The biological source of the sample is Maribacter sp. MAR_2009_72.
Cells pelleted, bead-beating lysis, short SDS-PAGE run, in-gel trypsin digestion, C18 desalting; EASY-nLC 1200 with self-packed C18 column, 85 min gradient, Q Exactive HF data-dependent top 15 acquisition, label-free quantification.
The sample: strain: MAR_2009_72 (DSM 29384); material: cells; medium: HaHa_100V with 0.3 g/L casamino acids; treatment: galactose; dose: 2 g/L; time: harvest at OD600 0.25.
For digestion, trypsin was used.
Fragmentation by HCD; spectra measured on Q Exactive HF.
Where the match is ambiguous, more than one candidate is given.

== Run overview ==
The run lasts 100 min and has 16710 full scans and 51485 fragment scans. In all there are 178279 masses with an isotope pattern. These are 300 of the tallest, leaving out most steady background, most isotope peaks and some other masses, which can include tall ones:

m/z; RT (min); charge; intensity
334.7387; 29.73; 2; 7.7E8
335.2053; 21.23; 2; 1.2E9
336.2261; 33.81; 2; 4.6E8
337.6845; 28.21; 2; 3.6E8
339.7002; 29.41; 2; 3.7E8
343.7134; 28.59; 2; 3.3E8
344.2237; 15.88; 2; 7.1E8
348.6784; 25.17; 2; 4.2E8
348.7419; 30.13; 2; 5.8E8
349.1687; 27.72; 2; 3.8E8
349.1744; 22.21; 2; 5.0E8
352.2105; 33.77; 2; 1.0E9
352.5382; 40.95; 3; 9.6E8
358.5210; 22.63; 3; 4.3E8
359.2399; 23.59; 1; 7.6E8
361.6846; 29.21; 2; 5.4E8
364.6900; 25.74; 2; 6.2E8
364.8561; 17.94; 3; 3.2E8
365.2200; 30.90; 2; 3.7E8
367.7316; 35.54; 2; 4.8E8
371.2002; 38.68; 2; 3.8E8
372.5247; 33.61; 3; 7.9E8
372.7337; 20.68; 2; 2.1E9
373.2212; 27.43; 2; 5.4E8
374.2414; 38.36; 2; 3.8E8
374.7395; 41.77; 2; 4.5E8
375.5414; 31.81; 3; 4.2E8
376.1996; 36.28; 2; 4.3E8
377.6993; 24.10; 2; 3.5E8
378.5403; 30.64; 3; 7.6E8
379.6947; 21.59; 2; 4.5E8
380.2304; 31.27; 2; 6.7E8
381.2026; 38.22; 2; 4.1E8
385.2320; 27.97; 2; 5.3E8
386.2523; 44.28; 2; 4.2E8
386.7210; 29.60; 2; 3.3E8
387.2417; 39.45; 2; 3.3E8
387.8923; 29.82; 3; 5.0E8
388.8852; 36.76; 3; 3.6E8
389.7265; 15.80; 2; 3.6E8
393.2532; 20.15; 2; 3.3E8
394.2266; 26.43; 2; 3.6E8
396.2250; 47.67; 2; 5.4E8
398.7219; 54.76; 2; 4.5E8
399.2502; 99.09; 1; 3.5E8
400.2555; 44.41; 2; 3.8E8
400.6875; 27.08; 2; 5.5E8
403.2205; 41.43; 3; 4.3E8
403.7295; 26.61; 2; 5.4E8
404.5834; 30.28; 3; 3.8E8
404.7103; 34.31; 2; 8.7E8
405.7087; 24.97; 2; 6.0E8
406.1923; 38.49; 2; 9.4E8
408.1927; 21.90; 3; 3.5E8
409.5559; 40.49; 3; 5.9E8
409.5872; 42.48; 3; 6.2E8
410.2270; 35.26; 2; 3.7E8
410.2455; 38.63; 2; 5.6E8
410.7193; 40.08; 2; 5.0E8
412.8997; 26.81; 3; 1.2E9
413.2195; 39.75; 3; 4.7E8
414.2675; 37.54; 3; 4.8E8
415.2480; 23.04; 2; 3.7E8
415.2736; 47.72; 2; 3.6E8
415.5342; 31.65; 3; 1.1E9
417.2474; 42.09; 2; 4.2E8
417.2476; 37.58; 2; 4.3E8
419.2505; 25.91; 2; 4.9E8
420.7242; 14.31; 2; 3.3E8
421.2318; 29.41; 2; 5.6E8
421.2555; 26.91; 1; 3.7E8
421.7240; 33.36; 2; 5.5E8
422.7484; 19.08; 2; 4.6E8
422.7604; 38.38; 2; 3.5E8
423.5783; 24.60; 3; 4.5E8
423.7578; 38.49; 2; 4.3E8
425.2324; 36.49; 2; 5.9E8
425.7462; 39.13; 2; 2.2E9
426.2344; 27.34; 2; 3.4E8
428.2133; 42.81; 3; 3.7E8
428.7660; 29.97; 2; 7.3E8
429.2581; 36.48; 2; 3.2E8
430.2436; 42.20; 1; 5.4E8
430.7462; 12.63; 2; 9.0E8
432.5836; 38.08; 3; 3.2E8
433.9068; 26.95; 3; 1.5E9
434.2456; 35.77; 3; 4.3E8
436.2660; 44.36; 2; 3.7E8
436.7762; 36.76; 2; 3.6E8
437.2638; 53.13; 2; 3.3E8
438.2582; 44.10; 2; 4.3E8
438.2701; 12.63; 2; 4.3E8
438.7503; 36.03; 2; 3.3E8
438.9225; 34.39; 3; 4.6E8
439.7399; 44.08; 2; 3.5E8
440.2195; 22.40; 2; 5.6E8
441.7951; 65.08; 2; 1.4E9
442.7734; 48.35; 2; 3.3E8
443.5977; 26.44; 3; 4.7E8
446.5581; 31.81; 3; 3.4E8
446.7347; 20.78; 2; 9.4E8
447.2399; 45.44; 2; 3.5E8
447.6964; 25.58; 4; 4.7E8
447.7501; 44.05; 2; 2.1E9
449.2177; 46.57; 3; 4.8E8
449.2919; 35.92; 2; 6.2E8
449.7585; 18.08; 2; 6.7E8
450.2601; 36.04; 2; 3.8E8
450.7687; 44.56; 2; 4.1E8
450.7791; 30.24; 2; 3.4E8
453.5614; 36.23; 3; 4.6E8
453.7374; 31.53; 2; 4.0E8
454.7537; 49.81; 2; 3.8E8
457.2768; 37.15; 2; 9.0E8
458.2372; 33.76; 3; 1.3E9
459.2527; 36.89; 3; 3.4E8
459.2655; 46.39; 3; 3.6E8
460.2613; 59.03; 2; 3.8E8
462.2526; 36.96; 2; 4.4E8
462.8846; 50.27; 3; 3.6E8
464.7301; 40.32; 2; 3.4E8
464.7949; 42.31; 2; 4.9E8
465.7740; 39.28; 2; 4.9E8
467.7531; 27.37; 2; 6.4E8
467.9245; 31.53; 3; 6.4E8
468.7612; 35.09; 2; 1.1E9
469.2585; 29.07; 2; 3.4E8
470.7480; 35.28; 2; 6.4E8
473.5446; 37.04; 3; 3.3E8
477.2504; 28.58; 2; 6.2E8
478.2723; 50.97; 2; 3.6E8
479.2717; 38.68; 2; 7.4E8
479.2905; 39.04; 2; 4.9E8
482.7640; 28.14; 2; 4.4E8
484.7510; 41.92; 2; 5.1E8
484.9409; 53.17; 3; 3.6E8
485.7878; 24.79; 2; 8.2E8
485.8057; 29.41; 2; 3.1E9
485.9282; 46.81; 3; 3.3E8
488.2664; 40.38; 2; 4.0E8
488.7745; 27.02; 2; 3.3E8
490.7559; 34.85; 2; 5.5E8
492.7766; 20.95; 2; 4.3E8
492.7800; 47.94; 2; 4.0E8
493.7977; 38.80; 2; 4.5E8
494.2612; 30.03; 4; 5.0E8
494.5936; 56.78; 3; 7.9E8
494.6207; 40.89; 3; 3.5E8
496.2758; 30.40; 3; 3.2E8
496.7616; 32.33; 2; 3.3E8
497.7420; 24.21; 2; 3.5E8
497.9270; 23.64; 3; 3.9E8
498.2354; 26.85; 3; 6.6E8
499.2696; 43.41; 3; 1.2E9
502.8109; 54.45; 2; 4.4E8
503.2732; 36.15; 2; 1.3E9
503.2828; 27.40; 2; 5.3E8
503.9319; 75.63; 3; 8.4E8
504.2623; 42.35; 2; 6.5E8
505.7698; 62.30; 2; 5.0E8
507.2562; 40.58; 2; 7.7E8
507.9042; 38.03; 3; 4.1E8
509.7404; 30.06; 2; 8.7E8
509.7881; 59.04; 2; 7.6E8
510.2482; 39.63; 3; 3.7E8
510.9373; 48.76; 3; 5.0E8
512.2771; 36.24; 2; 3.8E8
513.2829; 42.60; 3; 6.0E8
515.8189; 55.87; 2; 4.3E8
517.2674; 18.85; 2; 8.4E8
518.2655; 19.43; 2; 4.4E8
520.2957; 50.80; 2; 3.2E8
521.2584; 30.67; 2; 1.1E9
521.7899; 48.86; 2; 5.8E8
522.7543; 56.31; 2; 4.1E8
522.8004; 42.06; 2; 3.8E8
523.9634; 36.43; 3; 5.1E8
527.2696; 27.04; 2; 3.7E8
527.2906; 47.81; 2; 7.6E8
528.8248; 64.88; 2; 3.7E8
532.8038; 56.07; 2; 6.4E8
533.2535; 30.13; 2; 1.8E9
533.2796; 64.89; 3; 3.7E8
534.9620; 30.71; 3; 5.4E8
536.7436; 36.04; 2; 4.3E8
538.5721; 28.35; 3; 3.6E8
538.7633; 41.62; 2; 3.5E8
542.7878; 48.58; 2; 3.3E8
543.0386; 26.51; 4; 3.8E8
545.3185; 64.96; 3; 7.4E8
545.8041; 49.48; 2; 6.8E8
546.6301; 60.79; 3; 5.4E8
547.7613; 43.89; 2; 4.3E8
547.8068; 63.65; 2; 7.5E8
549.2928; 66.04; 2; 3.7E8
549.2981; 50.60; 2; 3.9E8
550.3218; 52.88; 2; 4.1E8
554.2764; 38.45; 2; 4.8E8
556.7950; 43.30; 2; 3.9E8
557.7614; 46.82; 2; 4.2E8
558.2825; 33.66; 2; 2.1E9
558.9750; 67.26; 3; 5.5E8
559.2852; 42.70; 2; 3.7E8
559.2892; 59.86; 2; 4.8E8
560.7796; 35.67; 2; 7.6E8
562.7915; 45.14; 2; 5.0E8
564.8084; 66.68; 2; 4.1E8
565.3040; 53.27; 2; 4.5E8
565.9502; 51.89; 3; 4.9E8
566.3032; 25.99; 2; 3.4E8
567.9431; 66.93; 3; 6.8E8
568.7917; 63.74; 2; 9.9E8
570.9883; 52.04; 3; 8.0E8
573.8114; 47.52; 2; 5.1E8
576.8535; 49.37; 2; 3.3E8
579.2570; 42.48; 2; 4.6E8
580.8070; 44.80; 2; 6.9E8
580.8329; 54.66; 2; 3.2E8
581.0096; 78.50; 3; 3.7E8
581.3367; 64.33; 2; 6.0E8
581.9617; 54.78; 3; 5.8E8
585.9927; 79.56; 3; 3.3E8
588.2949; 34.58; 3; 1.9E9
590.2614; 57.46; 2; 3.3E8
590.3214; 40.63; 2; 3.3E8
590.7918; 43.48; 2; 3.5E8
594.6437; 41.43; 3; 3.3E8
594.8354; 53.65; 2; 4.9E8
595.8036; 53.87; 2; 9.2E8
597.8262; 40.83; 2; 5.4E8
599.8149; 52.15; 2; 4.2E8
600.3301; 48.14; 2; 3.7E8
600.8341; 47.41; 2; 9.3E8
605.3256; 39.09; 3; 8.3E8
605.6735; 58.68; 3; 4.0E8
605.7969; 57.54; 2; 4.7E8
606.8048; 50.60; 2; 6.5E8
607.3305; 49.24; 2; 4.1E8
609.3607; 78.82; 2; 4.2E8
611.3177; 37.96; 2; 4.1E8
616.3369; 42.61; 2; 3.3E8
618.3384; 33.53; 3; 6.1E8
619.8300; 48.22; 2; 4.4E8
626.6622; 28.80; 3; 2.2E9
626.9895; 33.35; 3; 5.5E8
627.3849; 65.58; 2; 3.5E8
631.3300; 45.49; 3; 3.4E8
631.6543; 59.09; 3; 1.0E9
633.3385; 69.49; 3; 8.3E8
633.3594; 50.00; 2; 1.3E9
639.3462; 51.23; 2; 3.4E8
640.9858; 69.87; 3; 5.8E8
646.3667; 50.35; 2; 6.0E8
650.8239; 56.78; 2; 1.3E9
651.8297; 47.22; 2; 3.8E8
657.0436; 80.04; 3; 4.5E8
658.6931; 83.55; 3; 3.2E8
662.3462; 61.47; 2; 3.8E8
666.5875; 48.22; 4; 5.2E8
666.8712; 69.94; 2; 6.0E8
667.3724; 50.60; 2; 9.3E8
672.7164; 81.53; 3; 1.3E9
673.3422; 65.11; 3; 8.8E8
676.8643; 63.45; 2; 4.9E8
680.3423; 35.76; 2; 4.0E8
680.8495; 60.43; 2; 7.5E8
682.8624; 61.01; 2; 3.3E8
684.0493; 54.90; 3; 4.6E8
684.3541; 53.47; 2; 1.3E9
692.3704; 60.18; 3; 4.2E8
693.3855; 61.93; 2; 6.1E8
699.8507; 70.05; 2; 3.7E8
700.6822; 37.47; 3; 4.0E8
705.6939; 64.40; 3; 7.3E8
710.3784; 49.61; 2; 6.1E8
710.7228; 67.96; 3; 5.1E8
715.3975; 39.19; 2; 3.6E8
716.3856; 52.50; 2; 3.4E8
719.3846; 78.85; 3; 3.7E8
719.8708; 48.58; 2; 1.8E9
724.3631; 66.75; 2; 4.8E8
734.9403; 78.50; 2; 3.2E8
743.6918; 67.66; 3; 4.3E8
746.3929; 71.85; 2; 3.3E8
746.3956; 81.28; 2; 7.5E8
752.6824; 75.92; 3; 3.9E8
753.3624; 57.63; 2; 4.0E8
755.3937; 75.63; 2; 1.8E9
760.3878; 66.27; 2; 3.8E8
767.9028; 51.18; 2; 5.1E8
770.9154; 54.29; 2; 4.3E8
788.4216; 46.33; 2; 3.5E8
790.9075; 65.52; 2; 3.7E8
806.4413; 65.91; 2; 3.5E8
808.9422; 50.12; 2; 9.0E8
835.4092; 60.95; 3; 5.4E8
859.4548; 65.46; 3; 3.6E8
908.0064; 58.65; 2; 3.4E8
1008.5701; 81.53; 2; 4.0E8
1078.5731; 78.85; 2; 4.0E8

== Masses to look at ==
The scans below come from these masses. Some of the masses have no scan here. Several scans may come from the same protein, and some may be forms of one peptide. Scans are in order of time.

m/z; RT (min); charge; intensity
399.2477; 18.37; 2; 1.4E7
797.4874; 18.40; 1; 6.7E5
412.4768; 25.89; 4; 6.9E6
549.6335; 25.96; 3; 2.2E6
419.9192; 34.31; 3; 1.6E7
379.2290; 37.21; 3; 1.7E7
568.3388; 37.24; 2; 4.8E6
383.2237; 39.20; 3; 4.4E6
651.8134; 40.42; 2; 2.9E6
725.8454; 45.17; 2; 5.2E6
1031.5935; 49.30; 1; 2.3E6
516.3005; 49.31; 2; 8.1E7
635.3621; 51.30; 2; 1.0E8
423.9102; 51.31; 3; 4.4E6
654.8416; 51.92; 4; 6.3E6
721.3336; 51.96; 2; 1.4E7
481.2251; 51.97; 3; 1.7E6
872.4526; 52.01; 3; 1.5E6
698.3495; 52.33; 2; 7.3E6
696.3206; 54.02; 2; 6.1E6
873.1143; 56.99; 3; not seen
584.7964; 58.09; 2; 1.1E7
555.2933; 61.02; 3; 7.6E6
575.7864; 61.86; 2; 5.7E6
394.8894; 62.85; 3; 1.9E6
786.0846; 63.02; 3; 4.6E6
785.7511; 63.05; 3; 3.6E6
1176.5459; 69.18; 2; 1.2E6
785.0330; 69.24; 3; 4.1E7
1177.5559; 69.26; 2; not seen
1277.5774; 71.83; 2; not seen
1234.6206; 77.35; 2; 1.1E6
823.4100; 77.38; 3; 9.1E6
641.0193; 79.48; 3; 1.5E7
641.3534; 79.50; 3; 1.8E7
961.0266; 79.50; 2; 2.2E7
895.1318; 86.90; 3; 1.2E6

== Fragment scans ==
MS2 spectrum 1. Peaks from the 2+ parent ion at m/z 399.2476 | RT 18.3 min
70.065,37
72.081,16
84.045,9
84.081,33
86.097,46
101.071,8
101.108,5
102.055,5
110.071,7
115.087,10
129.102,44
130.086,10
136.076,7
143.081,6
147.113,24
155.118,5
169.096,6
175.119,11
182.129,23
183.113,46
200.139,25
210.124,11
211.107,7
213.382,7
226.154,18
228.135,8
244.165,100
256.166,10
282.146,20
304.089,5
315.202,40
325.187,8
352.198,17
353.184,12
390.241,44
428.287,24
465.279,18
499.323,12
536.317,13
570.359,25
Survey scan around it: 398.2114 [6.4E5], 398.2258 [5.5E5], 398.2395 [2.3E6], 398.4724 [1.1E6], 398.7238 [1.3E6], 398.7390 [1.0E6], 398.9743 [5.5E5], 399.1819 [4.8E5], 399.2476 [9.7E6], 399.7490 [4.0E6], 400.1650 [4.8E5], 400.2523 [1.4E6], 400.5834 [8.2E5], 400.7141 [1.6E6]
Explained peaks:
* 147.113 = y1
* 244.165 = y2
* 315.202 = y3
* 428.287 = y4
* 499.323 = y5
* 570.359 = y6
* 228.135 = b2
* 129.102 = y1-H2O
* 130.086 = y1-NH3
* 226.154 = y2-H2O
* 210.124 = b2-H2O
* 211.107 = b2-NH3
* 282.146 = b3-NH3
* 352.198 = b4-H2O
* 353.184 = b4-NH3
* 465.279 = b5-H2O
* 536.317 = b6-H2O
* 101.071 = a1
* 200.139 = a2
* 390.241 = precursor-H2O²⁺
* 115.087 = int(AA-CO)
* 143.081 = int(AA)
* 169.096 = int(AP)
* 256.166 = int(AAI)
* 70.065 = immonium P
* 72.081 = immonium V
* 84.045 = immonium Q-NH3
* 84.081 = immonium K-NH3
* 86.097 = immonium L/I
* 101.108 = immonium K
Peptide call: QVAAIAPK, almost certain, 99%

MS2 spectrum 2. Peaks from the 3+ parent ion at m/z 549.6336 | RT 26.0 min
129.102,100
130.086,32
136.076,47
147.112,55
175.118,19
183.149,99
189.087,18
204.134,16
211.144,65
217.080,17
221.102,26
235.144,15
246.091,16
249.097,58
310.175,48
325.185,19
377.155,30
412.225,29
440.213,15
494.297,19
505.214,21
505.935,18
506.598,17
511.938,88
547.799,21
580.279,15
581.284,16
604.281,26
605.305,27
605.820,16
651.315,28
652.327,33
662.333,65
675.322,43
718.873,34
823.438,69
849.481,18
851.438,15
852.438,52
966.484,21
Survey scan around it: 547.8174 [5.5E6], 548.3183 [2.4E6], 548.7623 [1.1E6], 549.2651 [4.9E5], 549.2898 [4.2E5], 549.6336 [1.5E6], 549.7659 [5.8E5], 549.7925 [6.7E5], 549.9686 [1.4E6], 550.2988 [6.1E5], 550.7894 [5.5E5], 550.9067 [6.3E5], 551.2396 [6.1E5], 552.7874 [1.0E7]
Explained peaks:
* 147.112 = y1
* 204.134 = y2
* 823.438 = y7
* 412.225 = y7²⁺
* 547.799 = y10²⁺
* 662.333 = y12²⁺
* 718.873 = y13²⁺
* 511.938 = y14³⁺
* 211.144 = b2
* 129.102 = y1-H2O
* 130.086 = y1-NH3
* 183.149 = a2
* 325.185 = int(PLN)
* 440.213 = int(PLNN(deam))
Peptide call: IPLNN(deam)GTLPHEQKGK, highly likely, 95%

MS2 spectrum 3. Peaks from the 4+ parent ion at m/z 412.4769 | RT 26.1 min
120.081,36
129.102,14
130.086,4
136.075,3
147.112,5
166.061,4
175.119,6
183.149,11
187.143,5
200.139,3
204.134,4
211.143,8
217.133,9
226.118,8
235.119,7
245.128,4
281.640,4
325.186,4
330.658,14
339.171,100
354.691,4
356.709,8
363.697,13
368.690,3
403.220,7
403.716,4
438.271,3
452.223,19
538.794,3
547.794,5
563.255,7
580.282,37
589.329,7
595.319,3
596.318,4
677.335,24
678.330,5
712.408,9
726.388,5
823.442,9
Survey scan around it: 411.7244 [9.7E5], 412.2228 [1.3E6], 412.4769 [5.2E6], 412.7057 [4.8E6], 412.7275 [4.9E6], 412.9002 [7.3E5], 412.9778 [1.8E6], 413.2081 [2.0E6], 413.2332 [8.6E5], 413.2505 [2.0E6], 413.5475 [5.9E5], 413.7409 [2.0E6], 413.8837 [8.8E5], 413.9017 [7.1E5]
Same neutral mass as scan 2, at another charge and at about the same time. Shared peaks include that scan's b2, y1, y2, y7 and y10²⁺.
Explained peaks:
* 147.112 = y1
* 204.134 = y2
* 589.329 = y5
* 726.388 = y6
* 363.697 = y6²⁺
* 823.442 = y7
* 547.794 = y10²⁺
* 211.143 = b2
* 438.271 = b4
* 129.102 = y1-H2O
* 130.086 = y1-NH3
* 354.691 = y6-H2O²⁺
* 403.220 = y7-H2O²⁺
* 538.794 = y10-H2O²⁺
* 183.149 = a2
* 325.186 = int(PLN)
* 677.335 = int(PHEQKG)
Peptide call: IPLNN(deam)GTLPHEQKGK, highly likely, 90%

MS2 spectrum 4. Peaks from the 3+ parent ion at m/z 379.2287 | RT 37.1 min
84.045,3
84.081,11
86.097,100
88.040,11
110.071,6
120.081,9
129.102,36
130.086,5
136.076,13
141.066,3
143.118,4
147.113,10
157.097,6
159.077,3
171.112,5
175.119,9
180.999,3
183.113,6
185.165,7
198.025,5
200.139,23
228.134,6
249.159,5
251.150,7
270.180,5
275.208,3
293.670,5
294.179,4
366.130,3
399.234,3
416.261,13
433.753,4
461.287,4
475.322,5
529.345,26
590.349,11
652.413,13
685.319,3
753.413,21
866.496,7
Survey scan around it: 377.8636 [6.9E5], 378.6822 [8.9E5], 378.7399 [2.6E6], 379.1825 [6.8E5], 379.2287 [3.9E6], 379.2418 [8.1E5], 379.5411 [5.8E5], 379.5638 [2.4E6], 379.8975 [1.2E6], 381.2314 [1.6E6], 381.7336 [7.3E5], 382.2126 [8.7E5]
Explained peaks:
* 147.113 = y1
* 275.208 = y2
* 475.322 = y4
* 590.349 = y5
* 753.413 = y6
* 866.496 = y7
* 433.753 = y7²⁺
* 171.112 = b2
* 270.180 = b3
* 129.102 = y1-H2O
* 130.086 = y1-NH3
* 143.118 = a2
* 157.097 = int(GV)
* 366.130 = int(YDS)
* 84.081 = immonium K-NH3
* 86.097 = immonium L/I
* 88.040 = immonium D
* 136.076 = immonium Y
Peptide call: LGVIYDSLKK, almost certain, 99%

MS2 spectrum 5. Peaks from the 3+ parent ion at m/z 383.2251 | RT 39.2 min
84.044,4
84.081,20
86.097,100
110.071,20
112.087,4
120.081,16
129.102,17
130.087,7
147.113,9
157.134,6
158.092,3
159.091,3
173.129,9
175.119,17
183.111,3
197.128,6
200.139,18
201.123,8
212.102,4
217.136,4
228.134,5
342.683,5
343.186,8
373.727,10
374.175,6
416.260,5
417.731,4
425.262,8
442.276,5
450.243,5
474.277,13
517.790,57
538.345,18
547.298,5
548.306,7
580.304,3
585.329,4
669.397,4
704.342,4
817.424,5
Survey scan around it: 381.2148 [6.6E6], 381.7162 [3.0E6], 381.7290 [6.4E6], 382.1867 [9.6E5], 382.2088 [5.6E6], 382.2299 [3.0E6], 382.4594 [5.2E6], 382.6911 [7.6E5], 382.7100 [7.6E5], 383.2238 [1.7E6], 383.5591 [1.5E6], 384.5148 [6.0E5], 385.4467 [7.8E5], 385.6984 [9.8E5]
Explained peaks:
* 175.119 = y1
* 450.243 = y3
* 417.731 = y6²⁺
* 474.277 = y7²⁺
* 517.790 = y8²⁺
* 201.123 = b2
* 158.092 = y1-NH3
* 704.342 = y5-NH3
* 817.424 = y6-NH3
* 183.111 = b2-H2O
* 173.129 = a2
* 84.044 = immonium Q-NH3
* 86.097 = immonium L/I
* 112.087 = immonium R-NH3
* 120.081 = immonium F
Peptide call: ISLIRDQFR, highly likely, 90%

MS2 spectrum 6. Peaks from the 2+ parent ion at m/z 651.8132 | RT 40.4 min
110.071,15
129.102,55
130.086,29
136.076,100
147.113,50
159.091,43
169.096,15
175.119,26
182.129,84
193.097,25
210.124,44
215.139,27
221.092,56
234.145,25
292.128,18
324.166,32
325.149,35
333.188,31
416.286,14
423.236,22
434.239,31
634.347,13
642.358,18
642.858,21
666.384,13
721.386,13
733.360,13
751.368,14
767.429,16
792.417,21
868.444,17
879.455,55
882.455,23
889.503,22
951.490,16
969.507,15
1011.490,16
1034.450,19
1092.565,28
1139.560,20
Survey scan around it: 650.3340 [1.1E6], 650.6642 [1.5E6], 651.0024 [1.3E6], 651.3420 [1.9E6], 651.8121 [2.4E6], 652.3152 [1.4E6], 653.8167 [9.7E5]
Explained peaks:
* 147.113 = y1
* 234.145 = y2
* 666.384 = y6
* 767.429 = y7
* 882.455 = y8
* 1011.490 = y9
* 1139.560 = y11
* 221.092 = b2
* 292.128 = b3
* 129.102 = y1-H2O
* 130.086 = y1-NH3
* 193.097 = a2
* 136.076 = immonium Y
Peptide call: YGAEDTGYLVSK, almost certain, 99%

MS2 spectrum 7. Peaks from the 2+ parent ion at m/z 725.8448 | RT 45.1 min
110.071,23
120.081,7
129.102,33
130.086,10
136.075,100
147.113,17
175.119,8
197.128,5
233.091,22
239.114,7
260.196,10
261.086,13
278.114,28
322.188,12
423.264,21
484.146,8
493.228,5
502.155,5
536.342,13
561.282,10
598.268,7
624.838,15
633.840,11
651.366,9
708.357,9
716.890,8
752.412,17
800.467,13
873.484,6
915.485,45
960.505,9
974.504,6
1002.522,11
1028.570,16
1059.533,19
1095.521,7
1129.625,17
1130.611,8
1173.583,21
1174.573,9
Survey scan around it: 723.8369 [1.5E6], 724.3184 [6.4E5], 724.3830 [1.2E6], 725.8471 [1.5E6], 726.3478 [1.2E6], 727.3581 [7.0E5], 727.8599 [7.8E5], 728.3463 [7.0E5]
Explained peaks:
* 147.113 = y1
* 260.196 = y2
* 423.264 = y3
* 536.342 = y4
* 651.366 = y5
* 752.412 = y6
* 915.485 = y7
* 1002.522 = y8
* 1059.533 = y9
* 1173.583 = y10
* 278.114 = b2
* 129.102 = y1-H2O
* 130.086 = y1-NH3
* 261.086 = b2-NH3
* 493.228 = int(YTDI)
* 136.075 = immonium Y
Peptide call: YNNGSYTDIYLK, almost certain, 99%

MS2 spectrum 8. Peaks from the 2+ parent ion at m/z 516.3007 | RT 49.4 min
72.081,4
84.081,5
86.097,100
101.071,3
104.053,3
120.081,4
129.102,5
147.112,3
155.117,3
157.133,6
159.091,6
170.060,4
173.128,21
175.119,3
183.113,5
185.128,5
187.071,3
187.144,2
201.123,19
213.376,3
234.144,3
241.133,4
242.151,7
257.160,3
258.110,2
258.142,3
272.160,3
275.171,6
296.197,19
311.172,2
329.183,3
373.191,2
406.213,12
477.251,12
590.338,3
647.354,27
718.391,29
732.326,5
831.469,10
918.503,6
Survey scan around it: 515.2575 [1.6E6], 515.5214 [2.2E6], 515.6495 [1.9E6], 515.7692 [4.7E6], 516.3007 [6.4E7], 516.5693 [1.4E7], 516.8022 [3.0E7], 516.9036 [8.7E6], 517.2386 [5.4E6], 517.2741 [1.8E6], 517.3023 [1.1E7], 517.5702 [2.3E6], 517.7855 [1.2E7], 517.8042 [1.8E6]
Explained peaks:
* 147.112 = y1
* 275.171 = y2
* 406.213 = y3
* 477.251 = y4
* 590.338 = y5
* 647.354 = y6
* 718.391 = y7
* 831.469 = y8
* 918.503 = y9
* 201.123 = b2
* 129.102 = y1-H2O
* 257.160 = y2-H2O
* 258.142 = y2-NH3
* 183.113 = b2-H2O
* 296.197 = b3-H2O
* 173.128 = a2
* 157.133 = int(LA-CO)
* 185.128 = int(LA)
* 242.151 = int(LAG)
* 272.160 = int(SLA)
* 329.183 = int(SLAG)
* 373.191 = int(GIAM)
* 84.081 = immonium K-NH3
* 86.097 = immonium L/I
* 101.071 = immonium Q
* 104.053 = immonium M
Peptide call: LSLAGIAMQK, almost certain, 99%

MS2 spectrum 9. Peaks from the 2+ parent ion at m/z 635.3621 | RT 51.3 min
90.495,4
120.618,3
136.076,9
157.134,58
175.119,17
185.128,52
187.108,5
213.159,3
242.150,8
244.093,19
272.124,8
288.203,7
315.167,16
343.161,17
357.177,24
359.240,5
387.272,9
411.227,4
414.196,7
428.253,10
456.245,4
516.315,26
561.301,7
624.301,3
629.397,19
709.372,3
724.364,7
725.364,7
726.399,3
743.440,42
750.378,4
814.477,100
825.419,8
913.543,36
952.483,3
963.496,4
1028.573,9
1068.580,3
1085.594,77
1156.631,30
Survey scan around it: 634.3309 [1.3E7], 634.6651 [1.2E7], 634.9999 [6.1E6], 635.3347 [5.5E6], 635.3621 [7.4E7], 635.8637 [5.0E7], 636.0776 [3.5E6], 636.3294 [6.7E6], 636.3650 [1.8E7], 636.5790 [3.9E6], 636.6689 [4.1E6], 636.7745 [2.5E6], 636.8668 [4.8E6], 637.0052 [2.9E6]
Explained peaks:
* 175.119 = y1
* 288.203 = y2
* 387.272 = y3
* 516.315 = y4
* 629.397 = y5
* 743.440 = y6
* 814.477 = y7
* 913.543 = y8
* 1028.573 = y9
* 1085.594 = y10
* 1156.631 = y11
* 185.128 = b2
* 242.150 = b3
* 357.177 = b4
* 456.245 = b5
* 624.301 = b7-NH3
* 157.134 = a2
* 428.253 = a5
* 213.159 = int(VL)
* 244.093 = int(AGD)
* 272.124 = int(GDV)
* 343.161 = int(AGDV)
Peptide call: IAGDVANIEVLR, almost certain, 99%
Protein: Short-chain dehydrogenase (SAMN05192545_2499, A0ABY0UP95, Maribacter dokdonensis)

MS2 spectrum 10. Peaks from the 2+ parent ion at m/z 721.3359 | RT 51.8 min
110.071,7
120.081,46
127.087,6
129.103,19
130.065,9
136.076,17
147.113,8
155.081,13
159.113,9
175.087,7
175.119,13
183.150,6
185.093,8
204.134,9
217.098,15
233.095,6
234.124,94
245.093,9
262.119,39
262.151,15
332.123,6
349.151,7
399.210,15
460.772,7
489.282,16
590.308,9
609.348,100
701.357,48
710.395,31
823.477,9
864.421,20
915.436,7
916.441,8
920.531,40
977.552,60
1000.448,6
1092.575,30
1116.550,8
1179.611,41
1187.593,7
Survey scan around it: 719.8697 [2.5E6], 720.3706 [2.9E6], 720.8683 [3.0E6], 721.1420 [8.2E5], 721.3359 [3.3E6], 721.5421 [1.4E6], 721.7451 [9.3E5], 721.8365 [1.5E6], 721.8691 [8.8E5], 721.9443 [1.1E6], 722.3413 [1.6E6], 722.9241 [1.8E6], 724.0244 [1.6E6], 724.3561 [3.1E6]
Explained peaks:
* 175.119 = y1
* 701.357 = y7
* 864.421 = y8
* 332.123 = b3-H2O
* 120.081 = immonium F
* 136.076 = immonium Y
Peptide call: SDFDLYPAESAAR, highly likely, 90%

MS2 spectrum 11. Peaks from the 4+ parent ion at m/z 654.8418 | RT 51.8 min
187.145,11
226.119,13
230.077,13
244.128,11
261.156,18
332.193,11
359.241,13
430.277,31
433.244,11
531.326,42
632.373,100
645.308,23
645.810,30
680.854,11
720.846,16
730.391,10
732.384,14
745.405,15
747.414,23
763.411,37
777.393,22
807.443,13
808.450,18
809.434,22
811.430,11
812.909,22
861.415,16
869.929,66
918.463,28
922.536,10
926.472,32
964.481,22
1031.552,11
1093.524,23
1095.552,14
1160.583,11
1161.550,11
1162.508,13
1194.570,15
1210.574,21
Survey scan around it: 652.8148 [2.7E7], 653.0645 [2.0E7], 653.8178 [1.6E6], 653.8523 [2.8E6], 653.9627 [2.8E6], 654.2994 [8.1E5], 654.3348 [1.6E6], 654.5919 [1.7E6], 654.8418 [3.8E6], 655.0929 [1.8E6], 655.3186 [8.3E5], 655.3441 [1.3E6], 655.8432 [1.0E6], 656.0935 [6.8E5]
Explained peaks:
* 359.241 = y3
* 430.277 = y4
* 531.326 = y5
* 632.373 = y6
* 763.411 = y7
* 811.430 = b8
* 720.846 = b14²⁺
* 777.393 = b15²⁺
* 812.909 = b16²⁺
* 869.929 = b17²⁺
* 926.472 = b18²⁺
* 745.405 = y7-H2O
* 861.415 = b17-NH3²⁺
* 226.119 = int(TAA-H2O)
* 244.128 = int(TAA)
Peptide call: KATNGPIEAGYNHSIANIMTTAALR via the M+2 peak, highly likely, 90%

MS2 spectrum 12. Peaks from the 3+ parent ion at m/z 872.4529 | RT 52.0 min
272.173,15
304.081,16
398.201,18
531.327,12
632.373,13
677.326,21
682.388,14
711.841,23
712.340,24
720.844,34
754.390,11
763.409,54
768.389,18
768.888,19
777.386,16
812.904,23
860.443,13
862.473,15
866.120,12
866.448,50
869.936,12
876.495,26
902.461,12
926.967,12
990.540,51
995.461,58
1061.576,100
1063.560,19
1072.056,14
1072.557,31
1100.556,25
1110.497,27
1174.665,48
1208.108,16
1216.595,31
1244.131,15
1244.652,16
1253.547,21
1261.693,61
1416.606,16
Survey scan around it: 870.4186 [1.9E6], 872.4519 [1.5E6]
Explained peaks:
* 531.327 = y5
* 632.373 = y6
* 763.409 = y7
* 876.495 = y8
* 990.540 = y9
* 1061.576 = y10
* 1174.665 = y11
* 1261.693 = y12
* 902.461 = y17²⁺
* 1072.056 = y20²⁺
* 1100.556 = y21²⁺
* 1208.108 = y23²⁺
* 682.388 = b7
* 1216.595 = b12
* 677.326 = b13²⁺
* 720.844 = b14²⁺
* 777.386 = b15²⁺
* 812.904 = b16²⁺
* 869.936 = b17²⁺
* 1244.652 = y12-NH3
* 398.201 = b4-NH3
* 711.841 = b14-H2O²⁺
* 712.340 = b14-NH3²⁺
* 768.389 = b15-H2O²⁺
* 768.888 = b15-NH3²⁺
* 866.120 = precursor-H2O³⁺
* 866.448 = precursor-NH3³⁺
* 1072.557 = y20²⁺ M+1
Peptide call: KATNGPIEAGYNHSIANIMTTAALR via the M+1 peak, almost certain, 99%

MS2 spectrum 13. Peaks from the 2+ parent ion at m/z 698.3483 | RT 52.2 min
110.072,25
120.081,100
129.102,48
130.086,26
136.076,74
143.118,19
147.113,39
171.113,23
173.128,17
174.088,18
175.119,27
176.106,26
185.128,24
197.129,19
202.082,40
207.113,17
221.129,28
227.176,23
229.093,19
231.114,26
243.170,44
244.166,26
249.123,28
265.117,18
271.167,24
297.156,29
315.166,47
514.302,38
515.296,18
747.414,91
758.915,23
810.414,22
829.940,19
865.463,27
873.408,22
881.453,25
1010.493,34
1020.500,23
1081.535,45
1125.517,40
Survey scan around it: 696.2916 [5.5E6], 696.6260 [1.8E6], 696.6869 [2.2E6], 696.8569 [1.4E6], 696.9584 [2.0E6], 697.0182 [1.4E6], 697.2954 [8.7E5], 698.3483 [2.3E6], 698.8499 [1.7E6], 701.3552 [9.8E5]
Explained peaks:
* 147.113 = y1
* 244.166 = y2
* 810.414 = y7
* 881.453 = y8
* 1010.493 = y9
* 1081.535 = y10
* 202.082 = b2
* 315.166 = b3
* 129.102 = y1-H2O
* 130.086 = y1-NH3
* 297.156 = b3-H2O
* 174.088 = a2
* 120.081 = immonium F
Peptide call: NSLAEASFFNAPK, almost certain, 99%

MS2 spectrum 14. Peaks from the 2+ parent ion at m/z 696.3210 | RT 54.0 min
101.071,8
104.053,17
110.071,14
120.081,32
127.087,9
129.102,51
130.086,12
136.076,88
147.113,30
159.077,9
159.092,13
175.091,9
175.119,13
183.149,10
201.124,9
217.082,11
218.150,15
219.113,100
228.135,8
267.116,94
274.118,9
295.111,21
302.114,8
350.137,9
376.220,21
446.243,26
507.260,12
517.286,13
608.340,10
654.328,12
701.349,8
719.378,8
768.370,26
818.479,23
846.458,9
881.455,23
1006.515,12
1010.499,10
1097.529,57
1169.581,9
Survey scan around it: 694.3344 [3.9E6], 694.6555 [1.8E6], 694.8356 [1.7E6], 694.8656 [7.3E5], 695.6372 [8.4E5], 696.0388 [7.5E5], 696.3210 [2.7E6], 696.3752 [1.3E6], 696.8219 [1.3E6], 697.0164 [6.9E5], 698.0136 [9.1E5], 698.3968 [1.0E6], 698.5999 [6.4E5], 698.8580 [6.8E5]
Explained peaks:
* 147.113 = y1
* 218.150 = y2
* 376.220 = y4
* 507.260 = y5
* 654.328 = y6
* 768.370 = y7
* 881.455 = y8
* 1010.499 = y9
* 1097.529 = y10
* 295.111 = b2
* 129.102 = y1-H2O
* 130.086 = y1-NH3
* 201.124 = y2-NH3
* 267.116 = a2
* 159.077 = int(SA)
* 217.082 = int(SE)
* 228.135 = int(IN)
* 104.053 = immonium M
* 120.081 = immonium F
* 136.076 = immonium Y
Peptide call: YMSEINFMSAAK, almost certain, 99%
Protein: Acyl-CoA thioesterase (CJ263_19245, A0A223VA77, Maribacter cobaltidurans)

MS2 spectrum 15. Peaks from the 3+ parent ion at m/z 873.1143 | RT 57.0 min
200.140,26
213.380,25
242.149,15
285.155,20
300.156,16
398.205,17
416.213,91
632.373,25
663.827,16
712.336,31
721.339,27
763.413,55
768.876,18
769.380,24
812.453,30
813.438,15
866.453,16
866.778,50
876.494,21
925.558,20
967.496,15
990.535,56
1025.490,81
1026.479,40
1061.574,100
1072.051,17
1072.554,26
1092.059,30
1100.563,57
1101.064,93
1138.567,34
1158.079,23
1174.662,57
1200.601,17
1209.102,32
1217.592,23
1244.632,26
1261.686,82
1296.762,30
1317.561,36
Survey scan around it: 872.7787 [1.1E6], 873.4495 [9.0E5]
Explained peaks:
* 632.373 = y6
* 763.413 = y7
* 876.494 = y8
* 990.535 = y9
* 1061.574 = y10
* 1174.662 = y11
* 1261.686 = y12
* 1072.051 = y20²⁺
* 1100.563 = y21²⁺
* 1158.079 = y22²⁺
* 200.140 = b2
* 416.213 = b4
* 1217.592 = b12
* 721.339 = b14²⁺
* 1092.059 = y21-NH3²⁺
* 398.205 = b4-H2O
* 712.336 = b14-H2O²⁺
* 768.876 = b15-H2O²⁺
* 866.453 = precursor-H2O³⁺
* 866.778 = precursor-NH3³⁺
* 769.380 = b15-H2O²⁺ M+1
* 1072.554 = y20²⁺ M+1
* 1101.064 = y21²⁺ M+1
Peptide call: KATN(deam)GPIEAGYNHSIANIMTTAALR via the M+2 peak, highly likely, 90%

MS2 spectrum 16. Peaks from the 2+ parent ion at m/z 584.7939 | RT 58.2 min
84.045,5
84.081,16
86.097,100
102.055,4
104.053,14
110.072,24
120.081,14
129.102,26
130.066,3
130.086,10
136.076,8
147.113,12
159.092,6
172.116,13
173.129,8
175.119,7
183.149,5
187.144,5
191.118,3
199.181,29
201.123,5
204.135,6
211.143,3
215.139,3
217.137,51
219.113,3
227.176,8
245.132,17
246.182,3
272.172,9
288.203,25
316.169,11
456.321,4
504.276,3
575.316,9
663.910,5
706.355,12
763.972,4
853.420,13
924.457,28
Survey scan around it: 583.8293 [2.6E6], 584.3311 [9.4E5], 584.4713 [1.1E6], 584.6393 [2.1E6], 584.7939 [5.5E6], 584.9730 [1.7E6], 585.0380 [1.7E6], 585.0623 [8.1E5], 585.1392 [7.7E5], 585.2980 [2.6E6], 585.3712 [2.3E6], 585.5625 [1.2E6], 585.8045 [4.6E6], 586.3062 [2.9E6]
Explained peaks:
* 175.119 = y1
* 288.203 = y2
* 504.276 = y4
* 575.316 = y5
* 706.355 = y6
* 853.420 = y7
* 924.457 = y8
* 245.132 = b2
* 316.169 = b3
* 217.137 = a2
* 191.118 = int(AF-CO)
* 219.113 = int(AF)
* 86.097 = immonium L/I
* 104.053 = immonium M
* 120.081 = immonium F
Peptide call: MIAFMATDIR, almost certain, 99%

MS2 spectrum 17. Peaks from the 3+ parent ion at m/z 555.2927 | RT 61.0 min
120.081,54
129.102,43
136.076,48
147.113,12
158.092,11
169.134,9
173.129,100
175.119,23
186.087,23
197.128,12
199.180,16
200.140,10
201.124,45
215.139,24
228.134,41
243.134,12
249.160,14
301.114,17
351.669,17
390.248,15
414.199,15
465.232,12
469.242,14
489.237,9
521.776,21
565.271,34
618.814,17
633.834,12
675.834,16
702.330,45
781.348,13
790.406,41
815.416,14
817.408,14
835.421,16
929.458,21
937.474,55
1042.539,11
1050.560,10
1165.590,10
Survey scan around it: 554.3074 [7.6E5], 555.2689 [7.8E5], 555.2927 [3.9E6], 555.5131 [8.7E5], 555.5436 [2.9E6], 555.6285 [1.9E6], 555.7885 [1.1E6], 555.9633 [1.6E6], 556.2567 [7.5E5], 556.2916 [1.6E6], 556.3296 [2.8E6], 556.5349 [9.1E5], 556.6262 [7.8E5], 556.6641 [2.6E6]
Explained peaks:
* 175.119 = y1
* 390.248 = y3
* 790.406 = y7
* 937.474 = y8
* 469.242 = y8²⁺
* 1050.560 = y9
* 1165.590 = y10
* 618.814 = y11²⁺
* 675.834 = y12²⁺
* 201.124 = b2
* 158.092 = y1-NH3
* 173.129 = a2
* 186.087 = int(NA)
* 200.140 = int(IN-CO)
* 228.134 = int(IN)
* 301.114 = int(NAD)
* 414.199 = int(INAD)
* 120.081 = immonium F
Peptide call: SLINADIFGEVDKSR, almost certain, 99%

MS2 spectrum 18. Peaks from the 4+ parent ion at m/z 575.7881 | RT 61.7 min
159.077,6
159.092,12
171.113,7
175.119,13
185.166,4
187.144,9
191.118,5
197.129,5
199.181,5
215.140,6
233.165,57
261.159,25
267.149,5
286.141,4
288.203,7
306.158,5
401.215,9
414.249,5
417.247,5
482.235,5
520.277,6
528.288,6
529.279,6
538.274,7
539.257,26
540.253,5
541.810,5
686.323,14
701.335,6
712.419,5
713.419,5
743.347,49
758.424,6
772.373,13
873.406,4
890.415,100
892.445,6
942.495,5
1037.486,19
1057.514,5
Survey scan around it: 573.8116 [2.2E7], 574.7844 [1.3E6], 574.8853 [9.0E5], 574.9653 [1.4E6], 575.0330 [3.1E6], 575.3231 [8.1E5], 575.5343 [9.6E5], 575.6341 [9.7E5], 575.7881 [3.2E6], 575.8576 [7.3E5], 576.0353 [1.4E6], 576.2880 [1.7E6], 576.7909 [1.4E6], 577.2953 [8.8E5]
Explained peaks:
* 175.119 = y1
* 401.215 = y3
* 538.274 = y4
* 701.335 = y5
* 772.373 = y6
* 1057.514 = y9
* 159.077 = b2
* 159.092 = immonium W
Peptide call: SANWDKVNNVLN(deam)GIAYHPER via the M+2 peak, more likely than not, 80%

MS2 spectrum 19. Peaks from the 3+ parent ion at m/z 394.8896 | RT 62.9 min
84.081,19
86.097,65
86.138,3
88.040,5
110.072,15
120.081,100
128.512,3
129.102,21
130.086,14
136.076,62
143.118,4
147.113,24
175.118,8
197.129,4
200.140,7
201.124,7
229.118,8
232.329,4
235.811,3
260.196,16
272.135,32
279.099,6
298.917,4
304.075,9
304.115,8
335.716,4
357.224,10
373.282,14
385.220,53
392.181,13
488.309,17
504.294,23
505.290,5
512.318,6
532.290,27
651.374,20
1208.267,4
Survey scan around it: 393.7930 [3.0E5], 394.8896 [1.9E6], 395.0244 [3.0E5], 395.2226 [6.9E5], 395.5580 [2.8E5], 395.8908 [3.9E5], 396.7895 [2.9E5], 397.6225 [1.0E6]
Explained peaks:
* 147.113 = y1
* 260.196 = y2
* 373.282 = y3
* 488.309 = y4
* 651.374 = y5
* 272.135 = b2
* 385.220 = b3
* 532.290 = b4
* 129.102 = y1-H2O
* 130.086 = y1-NH3
* 357.224 = a3
* 504.294 = a4
* 201.124 = int(DL-CO)
* 229.118 = int(DL)
* 279.099 = int(YD)
* 392.181 = int(YDL)
* 84.081 = immonium K-NH3
* 86.097 = immonium L/I
* 88.040 = immonium D
* 120.081 = immonium F
* 136.076 = immonium Y
Peptide call: RDLFYDLLK, almost certain, 99%

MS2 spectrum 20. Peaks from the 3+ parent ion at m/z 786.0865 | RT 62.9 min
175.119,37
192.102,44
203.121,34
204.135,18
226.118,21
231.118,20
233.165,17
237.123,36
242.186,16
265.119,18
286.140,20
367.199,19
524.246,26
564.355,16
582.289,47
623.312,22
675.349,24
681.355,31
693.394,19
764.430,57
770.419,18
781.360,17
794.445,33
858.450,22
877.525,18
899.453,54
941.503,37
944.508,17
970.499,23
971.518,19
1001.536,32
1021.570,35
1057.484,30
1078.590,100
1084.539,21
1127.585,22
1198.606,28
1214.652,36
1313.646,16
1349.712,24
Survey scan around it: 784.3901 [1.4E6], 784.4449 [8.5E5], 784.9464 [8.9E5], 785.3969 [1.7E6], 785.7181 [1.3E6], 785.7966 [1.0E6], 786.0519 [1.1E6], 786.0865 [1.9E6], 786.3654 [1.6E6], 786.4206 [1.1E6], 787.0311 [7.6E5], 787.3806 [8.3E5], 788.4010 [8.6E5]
Explained peaks:
* 175.119 = y1
* 564.355 = y4
* 693.394 = y5
* 764.430 = y6
* 1021.570 = y9
* 1078.590 = y10
* 226.118 = b2-NH3
Peptide call: NKNYALSGGTGTLGGSIAEYLIR via the M+1 peak, highly likely, 85%

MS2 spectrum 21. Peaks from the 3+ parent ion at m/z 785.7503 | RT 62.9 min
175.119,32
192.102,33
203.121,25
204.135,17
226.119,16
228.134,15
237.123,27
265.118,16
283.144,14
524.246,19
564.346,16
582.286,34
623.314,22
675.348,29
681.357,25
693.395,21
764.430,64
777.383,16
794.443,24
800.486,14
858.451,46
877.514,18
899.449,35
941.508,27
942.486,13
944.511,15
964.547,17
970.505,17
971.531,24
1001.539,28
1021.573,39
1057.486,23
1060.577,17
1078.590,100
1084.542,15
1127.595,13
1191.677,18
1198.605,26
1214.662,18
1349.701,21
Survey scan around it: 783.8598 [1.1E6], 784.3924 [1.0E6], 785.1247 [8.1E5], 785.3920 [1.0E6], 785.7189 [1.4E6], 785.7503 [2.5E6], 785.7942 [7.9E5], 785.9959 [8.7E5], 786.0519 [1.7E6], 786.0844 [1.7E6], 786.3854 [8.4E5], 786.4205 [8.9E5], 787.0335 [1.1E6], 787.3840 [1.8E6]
Explained peaks:
* 175.119 = y1
* 564.346 = y4
* 693.395 = y5
* 764.430 = y6
* 877.514 = y7
* 964.547 = y8
* 1021.573 = y9
* 1078.590 = y10
* 1191.677 = y11
* 1060.577 = y10-H2O
* 226.119 = b2-NH3
* 228.134 = int(LGG)
Peptide call: NKNYALSGGTGTLGGSIAEYLIR, highly likely, 90%
Probably mixed in: IKDDGFTQHDAWFLVTNYGK/3 at m/z 785.72, with y2 204.135, y5 582.286, y6 681.357, b7 777.383, y7 794.443, y8 941.508, y9 1127.595

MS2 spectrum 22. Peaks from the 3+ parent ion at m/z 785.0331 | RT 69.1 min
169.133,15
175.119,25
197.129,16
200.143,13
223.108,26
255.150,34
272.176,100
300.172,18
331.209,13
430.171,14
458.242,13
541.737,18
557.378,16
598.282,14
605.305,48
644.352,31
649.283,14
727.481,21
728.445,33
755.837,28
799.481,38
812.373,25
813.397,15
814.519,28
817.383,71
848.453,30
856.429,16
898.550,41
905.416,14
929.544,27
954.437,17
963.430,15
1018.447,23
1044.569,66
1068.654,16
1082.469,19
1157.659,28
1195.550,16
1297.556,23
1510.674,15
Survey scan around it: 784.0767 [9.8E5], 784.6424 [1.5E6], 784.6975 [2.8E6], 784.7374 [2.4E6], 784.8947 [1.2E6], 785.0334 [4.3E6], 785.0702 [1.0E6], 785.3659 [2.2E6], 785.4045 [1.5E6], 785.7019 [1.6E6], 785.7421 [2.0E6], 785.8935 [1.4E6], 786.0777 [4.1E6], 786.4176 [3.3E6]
Explained peaks:
* 175.119 = y1
* 458.242 = y4
* 605.305 = y5
* 817.383 = y7
* 954.437 = y8
* 1297.556 = y11
* 649.283 = y11²⁺
* 1510.674 = y13
* 755.837 = y13²⁺
* 812.373 = y14²⁺
* 905.416 = y15²⁺
* 300.172 = b2
* 1018.447 = y17-NH3²⁺
* 272.176 = a2
* 430.171 = int(QDW)
Peptide call: WIQDWINVNDNHPDFGPER via the M+1 peak, almost certain, 98%

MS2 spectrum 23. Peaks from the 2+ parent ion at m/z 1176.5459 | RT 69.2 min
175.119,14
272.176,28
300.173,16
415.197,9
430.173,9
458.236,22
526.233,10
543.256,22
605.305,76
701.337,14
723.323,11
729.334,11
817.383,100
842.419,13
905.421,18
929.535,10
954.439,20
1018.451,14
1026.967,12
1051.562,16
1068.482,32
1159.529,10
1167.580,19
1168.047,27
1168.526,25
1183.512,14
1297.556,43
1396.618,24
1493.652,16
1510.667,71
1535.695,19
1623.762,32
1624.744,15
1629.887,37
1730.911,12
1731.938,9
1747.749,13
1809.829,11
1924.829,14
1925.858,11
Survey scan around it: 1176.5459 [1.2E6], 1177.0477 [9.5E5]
Explained peaks:
* 175.119 = y1
* 458.236 = y4
* 605.305 = y5
* 817.383 = y7
* 954.439 = y8
* 1068.482 = y9
* 1183.512 = y10
* 1297.556 = y11
* 1396.618 = y12
* 1510.667 = y13
* 1623.762 = y14
* 1809.829 = y15
* 905.421 = y15²⁺
* 1026.967 = y17²⁺
* 300.173 = b2
* 543.256 = b4
* 729.334 = b5
* 842.419 = b6
* 1535.695 = b12
* 1493.652 = y13-NH3
* 1018.451 = y17-NH3²⁺
* 526.233 = b4-NH3
* 272.176 = a2
* 701.337 = a5
* 415.197 = int(DWI)
* 430.173 = int(QDW)
Peptide call: WIQDWINVNDNHPDFGPER, almost certain, 99%

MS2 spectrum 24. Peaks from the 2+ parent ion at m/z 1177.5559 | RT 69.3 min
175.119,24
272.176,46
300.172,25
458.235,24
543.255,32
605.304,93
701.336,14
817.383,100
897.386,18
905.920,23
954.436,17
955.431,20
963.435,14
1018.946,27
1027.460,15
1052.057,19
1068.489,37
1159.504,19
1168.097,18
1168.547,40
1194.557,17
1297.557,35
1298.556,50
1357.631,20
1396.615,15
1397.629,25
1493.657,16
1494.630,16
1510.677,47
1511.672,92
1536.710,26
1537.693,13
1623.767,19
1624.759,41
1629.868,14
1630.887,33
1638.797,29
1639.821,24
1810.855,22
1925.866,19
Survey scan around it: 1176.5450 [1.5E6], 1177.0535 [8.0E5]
Explained peaks:
* 175.119 = y1
* 458.235 = y4
* 605.304 = y5
* 817.383 = y7
* 954.436 = y8
* 1068.489 = y9
* 1297.557 = y11
* 1396.615 = y12
* 1511.672 = y13
* 1624.759 = y14
* 905.920 = y15²⁺
* 1925.866 = y16
* 963.435 = y16²⁺
* 1027.460 = y17²⁺
* 300.172 = b2
* 543.255 = b4
* 1536.710 = b12
* 1493.657 = y13-H2O
* 1494.630 = y13-NH3
* 897.386 = y15-NH3²⁺
* 1018.946 = y17-NH3²⁺
* 272.176 = a2
* 1298.556 = y11 M+1
* 1397.629 = y12 M+1
Peptide call: WIQDWIN(deam)VNDNHPDFGPER via the M+1 peak, about even, 60%; alternatively WIQDWINVNDNHPDFGPER via the M+2 peak, less likely, 15%; alternatively WIQDWINVN(deam)DNHPDFGPER via the M+1 peak, less likely, 10%

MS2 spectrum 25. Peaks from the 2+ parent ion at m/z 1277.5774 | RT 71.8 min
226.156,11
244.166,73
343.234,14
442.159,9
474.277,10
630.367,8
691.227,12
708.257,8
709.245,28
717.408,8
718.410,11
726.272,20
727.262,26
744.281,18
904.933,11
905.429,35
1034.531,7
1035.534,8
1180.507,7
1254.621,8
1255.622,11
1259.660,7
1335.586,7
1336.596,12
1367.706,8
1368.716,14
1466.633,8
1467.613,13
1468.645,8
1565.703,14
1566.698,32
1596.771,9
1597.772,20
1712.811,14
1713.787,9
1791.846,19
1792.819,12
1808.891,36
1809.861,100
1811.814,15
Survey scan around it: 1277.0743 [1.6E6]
Explained peaks: nothing assigned
Peptide call: unidentified

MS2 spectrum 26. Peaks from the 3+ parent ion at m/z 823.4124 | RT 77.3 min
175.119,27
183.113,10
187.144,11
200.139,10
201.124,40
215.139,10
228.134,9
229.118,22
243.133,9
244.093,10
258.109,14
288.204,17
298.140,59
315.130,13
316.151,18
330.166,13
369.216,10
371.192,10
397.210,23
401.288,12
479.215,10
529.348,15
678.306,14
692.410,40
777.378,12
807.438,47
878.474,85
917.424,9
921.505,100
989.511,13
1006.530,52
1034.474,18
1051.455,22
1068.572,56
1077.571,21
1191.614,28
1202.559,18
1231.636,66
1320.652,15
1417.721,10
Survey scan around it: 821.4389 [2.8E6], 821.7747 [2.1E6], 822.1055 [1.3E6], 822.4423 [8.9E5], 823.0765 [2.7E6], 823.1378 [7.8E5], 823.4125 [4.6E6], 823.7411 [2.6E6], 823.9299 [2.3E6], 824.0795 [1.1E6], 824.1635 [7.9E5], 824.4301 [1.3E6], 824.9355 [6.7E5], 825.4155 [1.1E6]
Explained peaks:
* 175.119 = y1
* 288.204 = y2
* 401.288 = y3
* 529.348 = y4
* 692.410 = y5
* 807.438 = y6
* 878.474 = y7
* 1006.530 = y8
* 1077.571 = y9
* 1191.614 = y10
* 1320.652 = y11
* 201.124 = b2
* 479.215 = b4
* 678.306 = b6
* 777.378 = b7
* 1034.474 = b9
* 989.511 = y8-NH3
* 183.113 = b2-H2O
* 200.139 = int(VQ-CO)
* 215.139 = int(EL-CO)
* 228.134 = int(VQ)
* 243.133 = int(EL)
* 244.093 = int(DQ)
* 258.109 = int(QE)
* 315.130 = int(DQA)
* 371.192 = int(QEL)
Peptide call: LSYDQAVQELENAQADYQIIR via the M+1 peak, highly likely, 95%

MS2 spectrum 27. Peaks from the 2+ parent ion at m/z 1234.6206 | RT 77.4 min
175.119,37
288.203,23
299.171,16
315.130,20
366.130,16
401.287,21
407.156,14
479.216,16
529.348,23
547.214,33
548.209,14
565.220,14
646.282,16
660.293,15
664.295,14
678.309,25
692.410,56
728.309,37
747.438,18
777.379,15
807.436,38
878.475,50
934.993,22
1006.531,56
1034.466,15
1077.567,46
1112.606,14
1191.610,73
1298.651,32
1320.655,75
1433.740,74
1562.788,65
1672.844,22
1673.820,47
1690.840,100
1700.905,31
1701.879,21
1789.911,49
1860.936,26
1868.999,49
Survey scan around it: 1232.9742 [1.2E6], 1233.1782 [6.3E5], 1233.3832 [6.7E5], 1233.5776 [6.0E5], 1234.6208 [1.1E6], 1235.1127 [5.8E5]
Explained peaks:
* 175.119 = y1
* 288.203 = y2
* 401.287 = y3
* 529.348 = y4
* 692.410 = y5
* 807.436 = y6
* 878.475 = y7
* 1006.531 = y8
* 1077.567 = y9
* 1191.610 = y10
* 1320.655 = y11
* 1433.740 = y12
* 1562.788 = y13
* 1690.840 = y14
* 1789.911 = y15
* 1860.936 = y16
* 479.216 = b4
* 678.309 = b6
* 777.379 = b7
* 1672.844 = y14-H2O
* 1673.820 = y14-NH3
* 660.293 = b6-H2O
* 299.171 = int(QAV)
* 315.130 = int(DQA)
* 366.130 = int(SYD)
* 407.156 = int(YDQ)
Peptide call: LSYDQAVQELENAQADYQIIR via the M+1 peak, highly likely, 90%

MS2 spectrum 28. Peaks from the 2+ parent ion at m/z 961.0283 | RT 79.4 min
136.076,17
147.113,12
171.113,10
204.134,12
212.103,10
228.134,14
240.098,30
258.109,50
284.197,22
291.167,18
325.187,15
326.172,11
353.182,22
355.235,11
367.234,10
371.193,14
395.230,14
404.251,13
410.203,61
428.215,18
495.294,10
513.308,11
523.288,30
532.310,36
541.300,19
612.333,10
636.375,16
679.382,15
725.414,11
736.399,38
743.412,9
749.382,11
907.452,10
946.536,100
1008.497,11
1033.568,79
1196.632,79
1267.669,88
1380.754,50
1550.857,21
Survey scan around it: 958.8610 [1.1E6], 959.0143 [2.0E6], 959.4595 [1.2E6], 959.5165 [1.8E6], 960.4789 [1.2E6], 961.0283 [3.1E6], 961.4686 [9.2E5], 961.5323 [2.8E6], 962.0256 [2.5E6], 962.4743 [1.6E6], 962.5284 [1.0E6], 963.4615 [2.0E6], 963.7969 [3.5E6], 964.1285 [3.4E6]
Explained peaks:
* 147.113 = y1
* 204.134 = y2
* 291.167 = y3
* 404.251 = y4
* 532.310 = y6
* 679.382 = y7
* 736.399 = y8
* 946.536 = y10
* 1033.568 = y11
* 1196.632 = y12
* 1267.669 = y13
* 1380.754 = y14
* 1550.857 = y16
* 258.109 = b2
* 371.193 = b3
* 428.215 = b4
* 541.300 = b5
* 725.414 = b7
* 240.098 = b2-H2O
* 353.182 = b3-H2O
* 410.203 = b4-H2O
* 523.288 = b5-H2O
* 636.375 = b6-H2O
* 171.113 = int(IG)
* 284.197 = int(IGL)
* 355.235 = int(GLLA)
* 136.076 = immonium Y
Peptide call: EQIGLLAYSPLGFGALSGK, almost certain, 99%

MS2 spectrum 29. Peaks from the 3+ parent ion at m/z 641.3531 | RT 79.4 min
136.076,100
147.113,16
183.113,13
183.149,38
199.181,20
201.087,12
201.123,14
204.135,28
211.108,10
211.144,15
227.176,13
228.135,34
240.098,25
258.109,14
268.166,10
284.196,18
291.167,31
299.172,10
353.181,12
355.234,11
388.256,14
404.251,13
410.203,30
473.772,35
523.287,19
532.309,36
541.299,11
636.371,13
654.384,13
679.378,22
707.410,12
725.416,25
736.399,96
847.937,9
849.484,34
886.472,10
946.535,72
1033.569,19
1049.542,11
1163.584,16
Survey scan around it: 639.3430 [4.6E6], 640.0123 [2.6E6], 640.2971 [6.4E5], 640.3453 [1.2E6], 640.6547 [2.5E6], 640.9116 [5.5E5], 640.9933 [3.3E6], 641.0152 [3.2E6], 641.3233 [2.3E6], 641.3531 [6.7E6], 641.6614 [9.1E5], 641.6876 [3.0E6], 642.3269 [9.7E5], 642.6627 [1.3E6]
Explained peaks:
* 147.113 = y1
* 204.135 = y2
* 291.167 = y3
* 404.251 = y4
* 532.309 = y6
* 679.378 = y7
* 736.399 = y8
* 849.484 = y9
* 946.535 = y10
* 473.772 = y10²⁺
* 1033.569 = y11
* 258.109 = b2
* 541.299 = b5
* 654.384 = b6
* 725.416 = b7
* 240.098 = b2-H2O
* 353.181 = b3-H2O
* 410.203 = b4-H2O
* 523.287 = b5-H2O
* 636.371 = b6-H2O
* 707.410 = b7-H2O
* 183.113 = int(LS-H2O)
* 183.149 = int(PL-CO)
* 199.181 = int(LL-CO)
* 201.123 = int(LS)
* 211.144 = int(PL)
* 227.176 = int(LL)
* 268.166 = int(PLG)
* 284.196 = int(IGL)
* 299.172 = int(QIG)
* 355.234 = int(GLLA)
* 136.076 = immonium Y
Peptide call: EQIGLLAYSPLGFGALSGK via the M+1 peak, almost certain, 99%

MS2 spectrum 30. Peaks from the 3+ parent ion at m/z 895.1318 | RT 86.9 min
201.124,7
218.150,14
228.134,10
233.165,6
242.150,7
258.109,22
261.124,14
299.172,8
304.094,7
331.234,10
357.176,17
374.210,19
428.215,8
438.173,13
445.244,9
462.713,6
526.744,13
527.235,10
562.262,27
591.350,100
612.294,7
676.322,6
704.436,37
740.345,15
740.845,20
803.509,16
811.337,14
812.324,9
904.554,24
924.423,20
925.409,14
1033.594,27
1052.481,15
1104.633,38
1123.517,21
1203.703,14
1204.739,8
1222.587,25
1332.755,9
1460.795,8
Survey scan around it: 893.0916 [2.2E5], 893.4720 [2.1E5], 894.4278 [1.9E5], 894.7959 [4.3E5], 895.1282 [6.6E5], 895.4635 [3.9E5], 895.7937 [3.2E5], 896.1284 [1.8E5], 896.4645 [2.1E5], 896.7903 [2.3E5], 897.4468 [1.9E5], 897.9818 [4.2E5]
Explained peaks: nothing assigned
Peptide call: no reliable match

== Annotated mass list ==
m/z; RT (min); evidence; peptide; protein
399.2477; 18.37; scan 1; QVAAIAPK; -
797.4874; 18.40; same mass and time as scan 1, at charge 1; QVAAIAPK; -
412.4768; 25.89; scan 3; IPLNN(deam)GTLPHEQKGK; -
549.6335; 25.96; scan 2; IPLNN(deam)GTLPHEQKGK; -
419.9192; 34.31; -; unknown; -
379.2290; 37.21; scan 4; LGVIYDSLKK; -
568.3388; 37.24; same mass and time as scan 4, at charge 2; LGVIYDSLKK; -
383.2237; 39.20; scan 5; ISLIRDQFR; -
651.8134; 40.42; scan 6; YGAEDTGYLVSK; -
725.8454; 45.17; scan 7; YNNGSYTDIYLK; -
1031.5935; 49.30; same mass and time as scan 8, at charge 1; LSLAGIAMQK; -
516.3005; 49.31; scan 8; LSLAGIAMQK; -
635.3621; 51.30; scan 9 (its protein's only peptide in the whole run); IAGDVANIEVLR; Short-chain dehydrogenase (A0ABY0UP95) (rests on one peptide)
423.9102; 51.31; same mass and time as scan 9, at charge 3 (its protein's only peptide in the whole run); IAGDVANIEVLR; Short-chain dehydrogenase (A0ABY0UP95) (rests on one peptide)
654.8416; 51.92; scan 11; KATNGPIEAGYNHSIANIMTTAALR via the M+2 peak; -
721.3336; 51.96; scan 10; SDFDLYPAESAAR; -
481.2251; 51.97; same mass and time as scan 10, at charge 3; SDFDLYPAESAAR; -
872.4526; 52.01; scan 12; KATNGPIEAGYNHSIANIMTTAALR via the M+1 peak; -
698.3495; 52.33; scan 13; NSLAEASFFNAPK; -
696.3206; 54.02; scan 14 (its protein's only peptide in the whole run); YMSEINFMSAAK; Acyl-CoA thioesterase (A0A223VA77) (rests on one peptide)
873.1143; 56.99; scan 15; KATN(deam)GPIEAGYNHSIANIMTTAALR via the M+2 peak; -
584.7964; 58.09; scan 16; MIAFMATDIR; -
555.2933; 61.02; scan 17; SLINADIFGEVDKSR; -
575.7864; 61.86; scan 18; SANWDKVNNVLN(deam)GIAYHPER via the M+2 peak (uncertain); -
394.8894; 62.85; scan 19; RDLFYDLLK; -
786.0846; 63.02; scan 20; NKNYALSGGTGTLGGSIAEYLIR via the M+1 peak; -
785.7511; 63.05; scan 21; NKNYALSGGTGTLGGSIAEYLIR; -
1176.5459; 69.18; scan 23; WIQDWINVNDNHPDFGPER; -
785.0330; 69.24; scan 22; WIQDWINVNDNHPDFGPER via the M+1 peak; -
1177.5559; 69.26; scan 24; WIQDWIN(deam)VNDNHPDFGPER via the M+1 peak (uncertain); -
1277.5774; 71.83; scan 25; unknown; -
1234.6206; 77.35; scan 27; LSYDQAVQELENAQADYQIIR via the M+1 peak; -
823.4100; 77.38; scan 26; LSYDQAVQELENAQADYQIIR via the M+1 peak; -
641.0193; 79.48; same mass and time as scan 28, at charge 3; EQIGLLAYSPLGFGALSGK; -
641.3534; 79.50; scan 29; EQIGLLAYSPLGFGALSGK via the M+1 peak; -
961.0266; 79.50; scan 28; EQIGLLAYSPLGFGALSGK; -
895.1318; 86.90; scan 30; unknown; -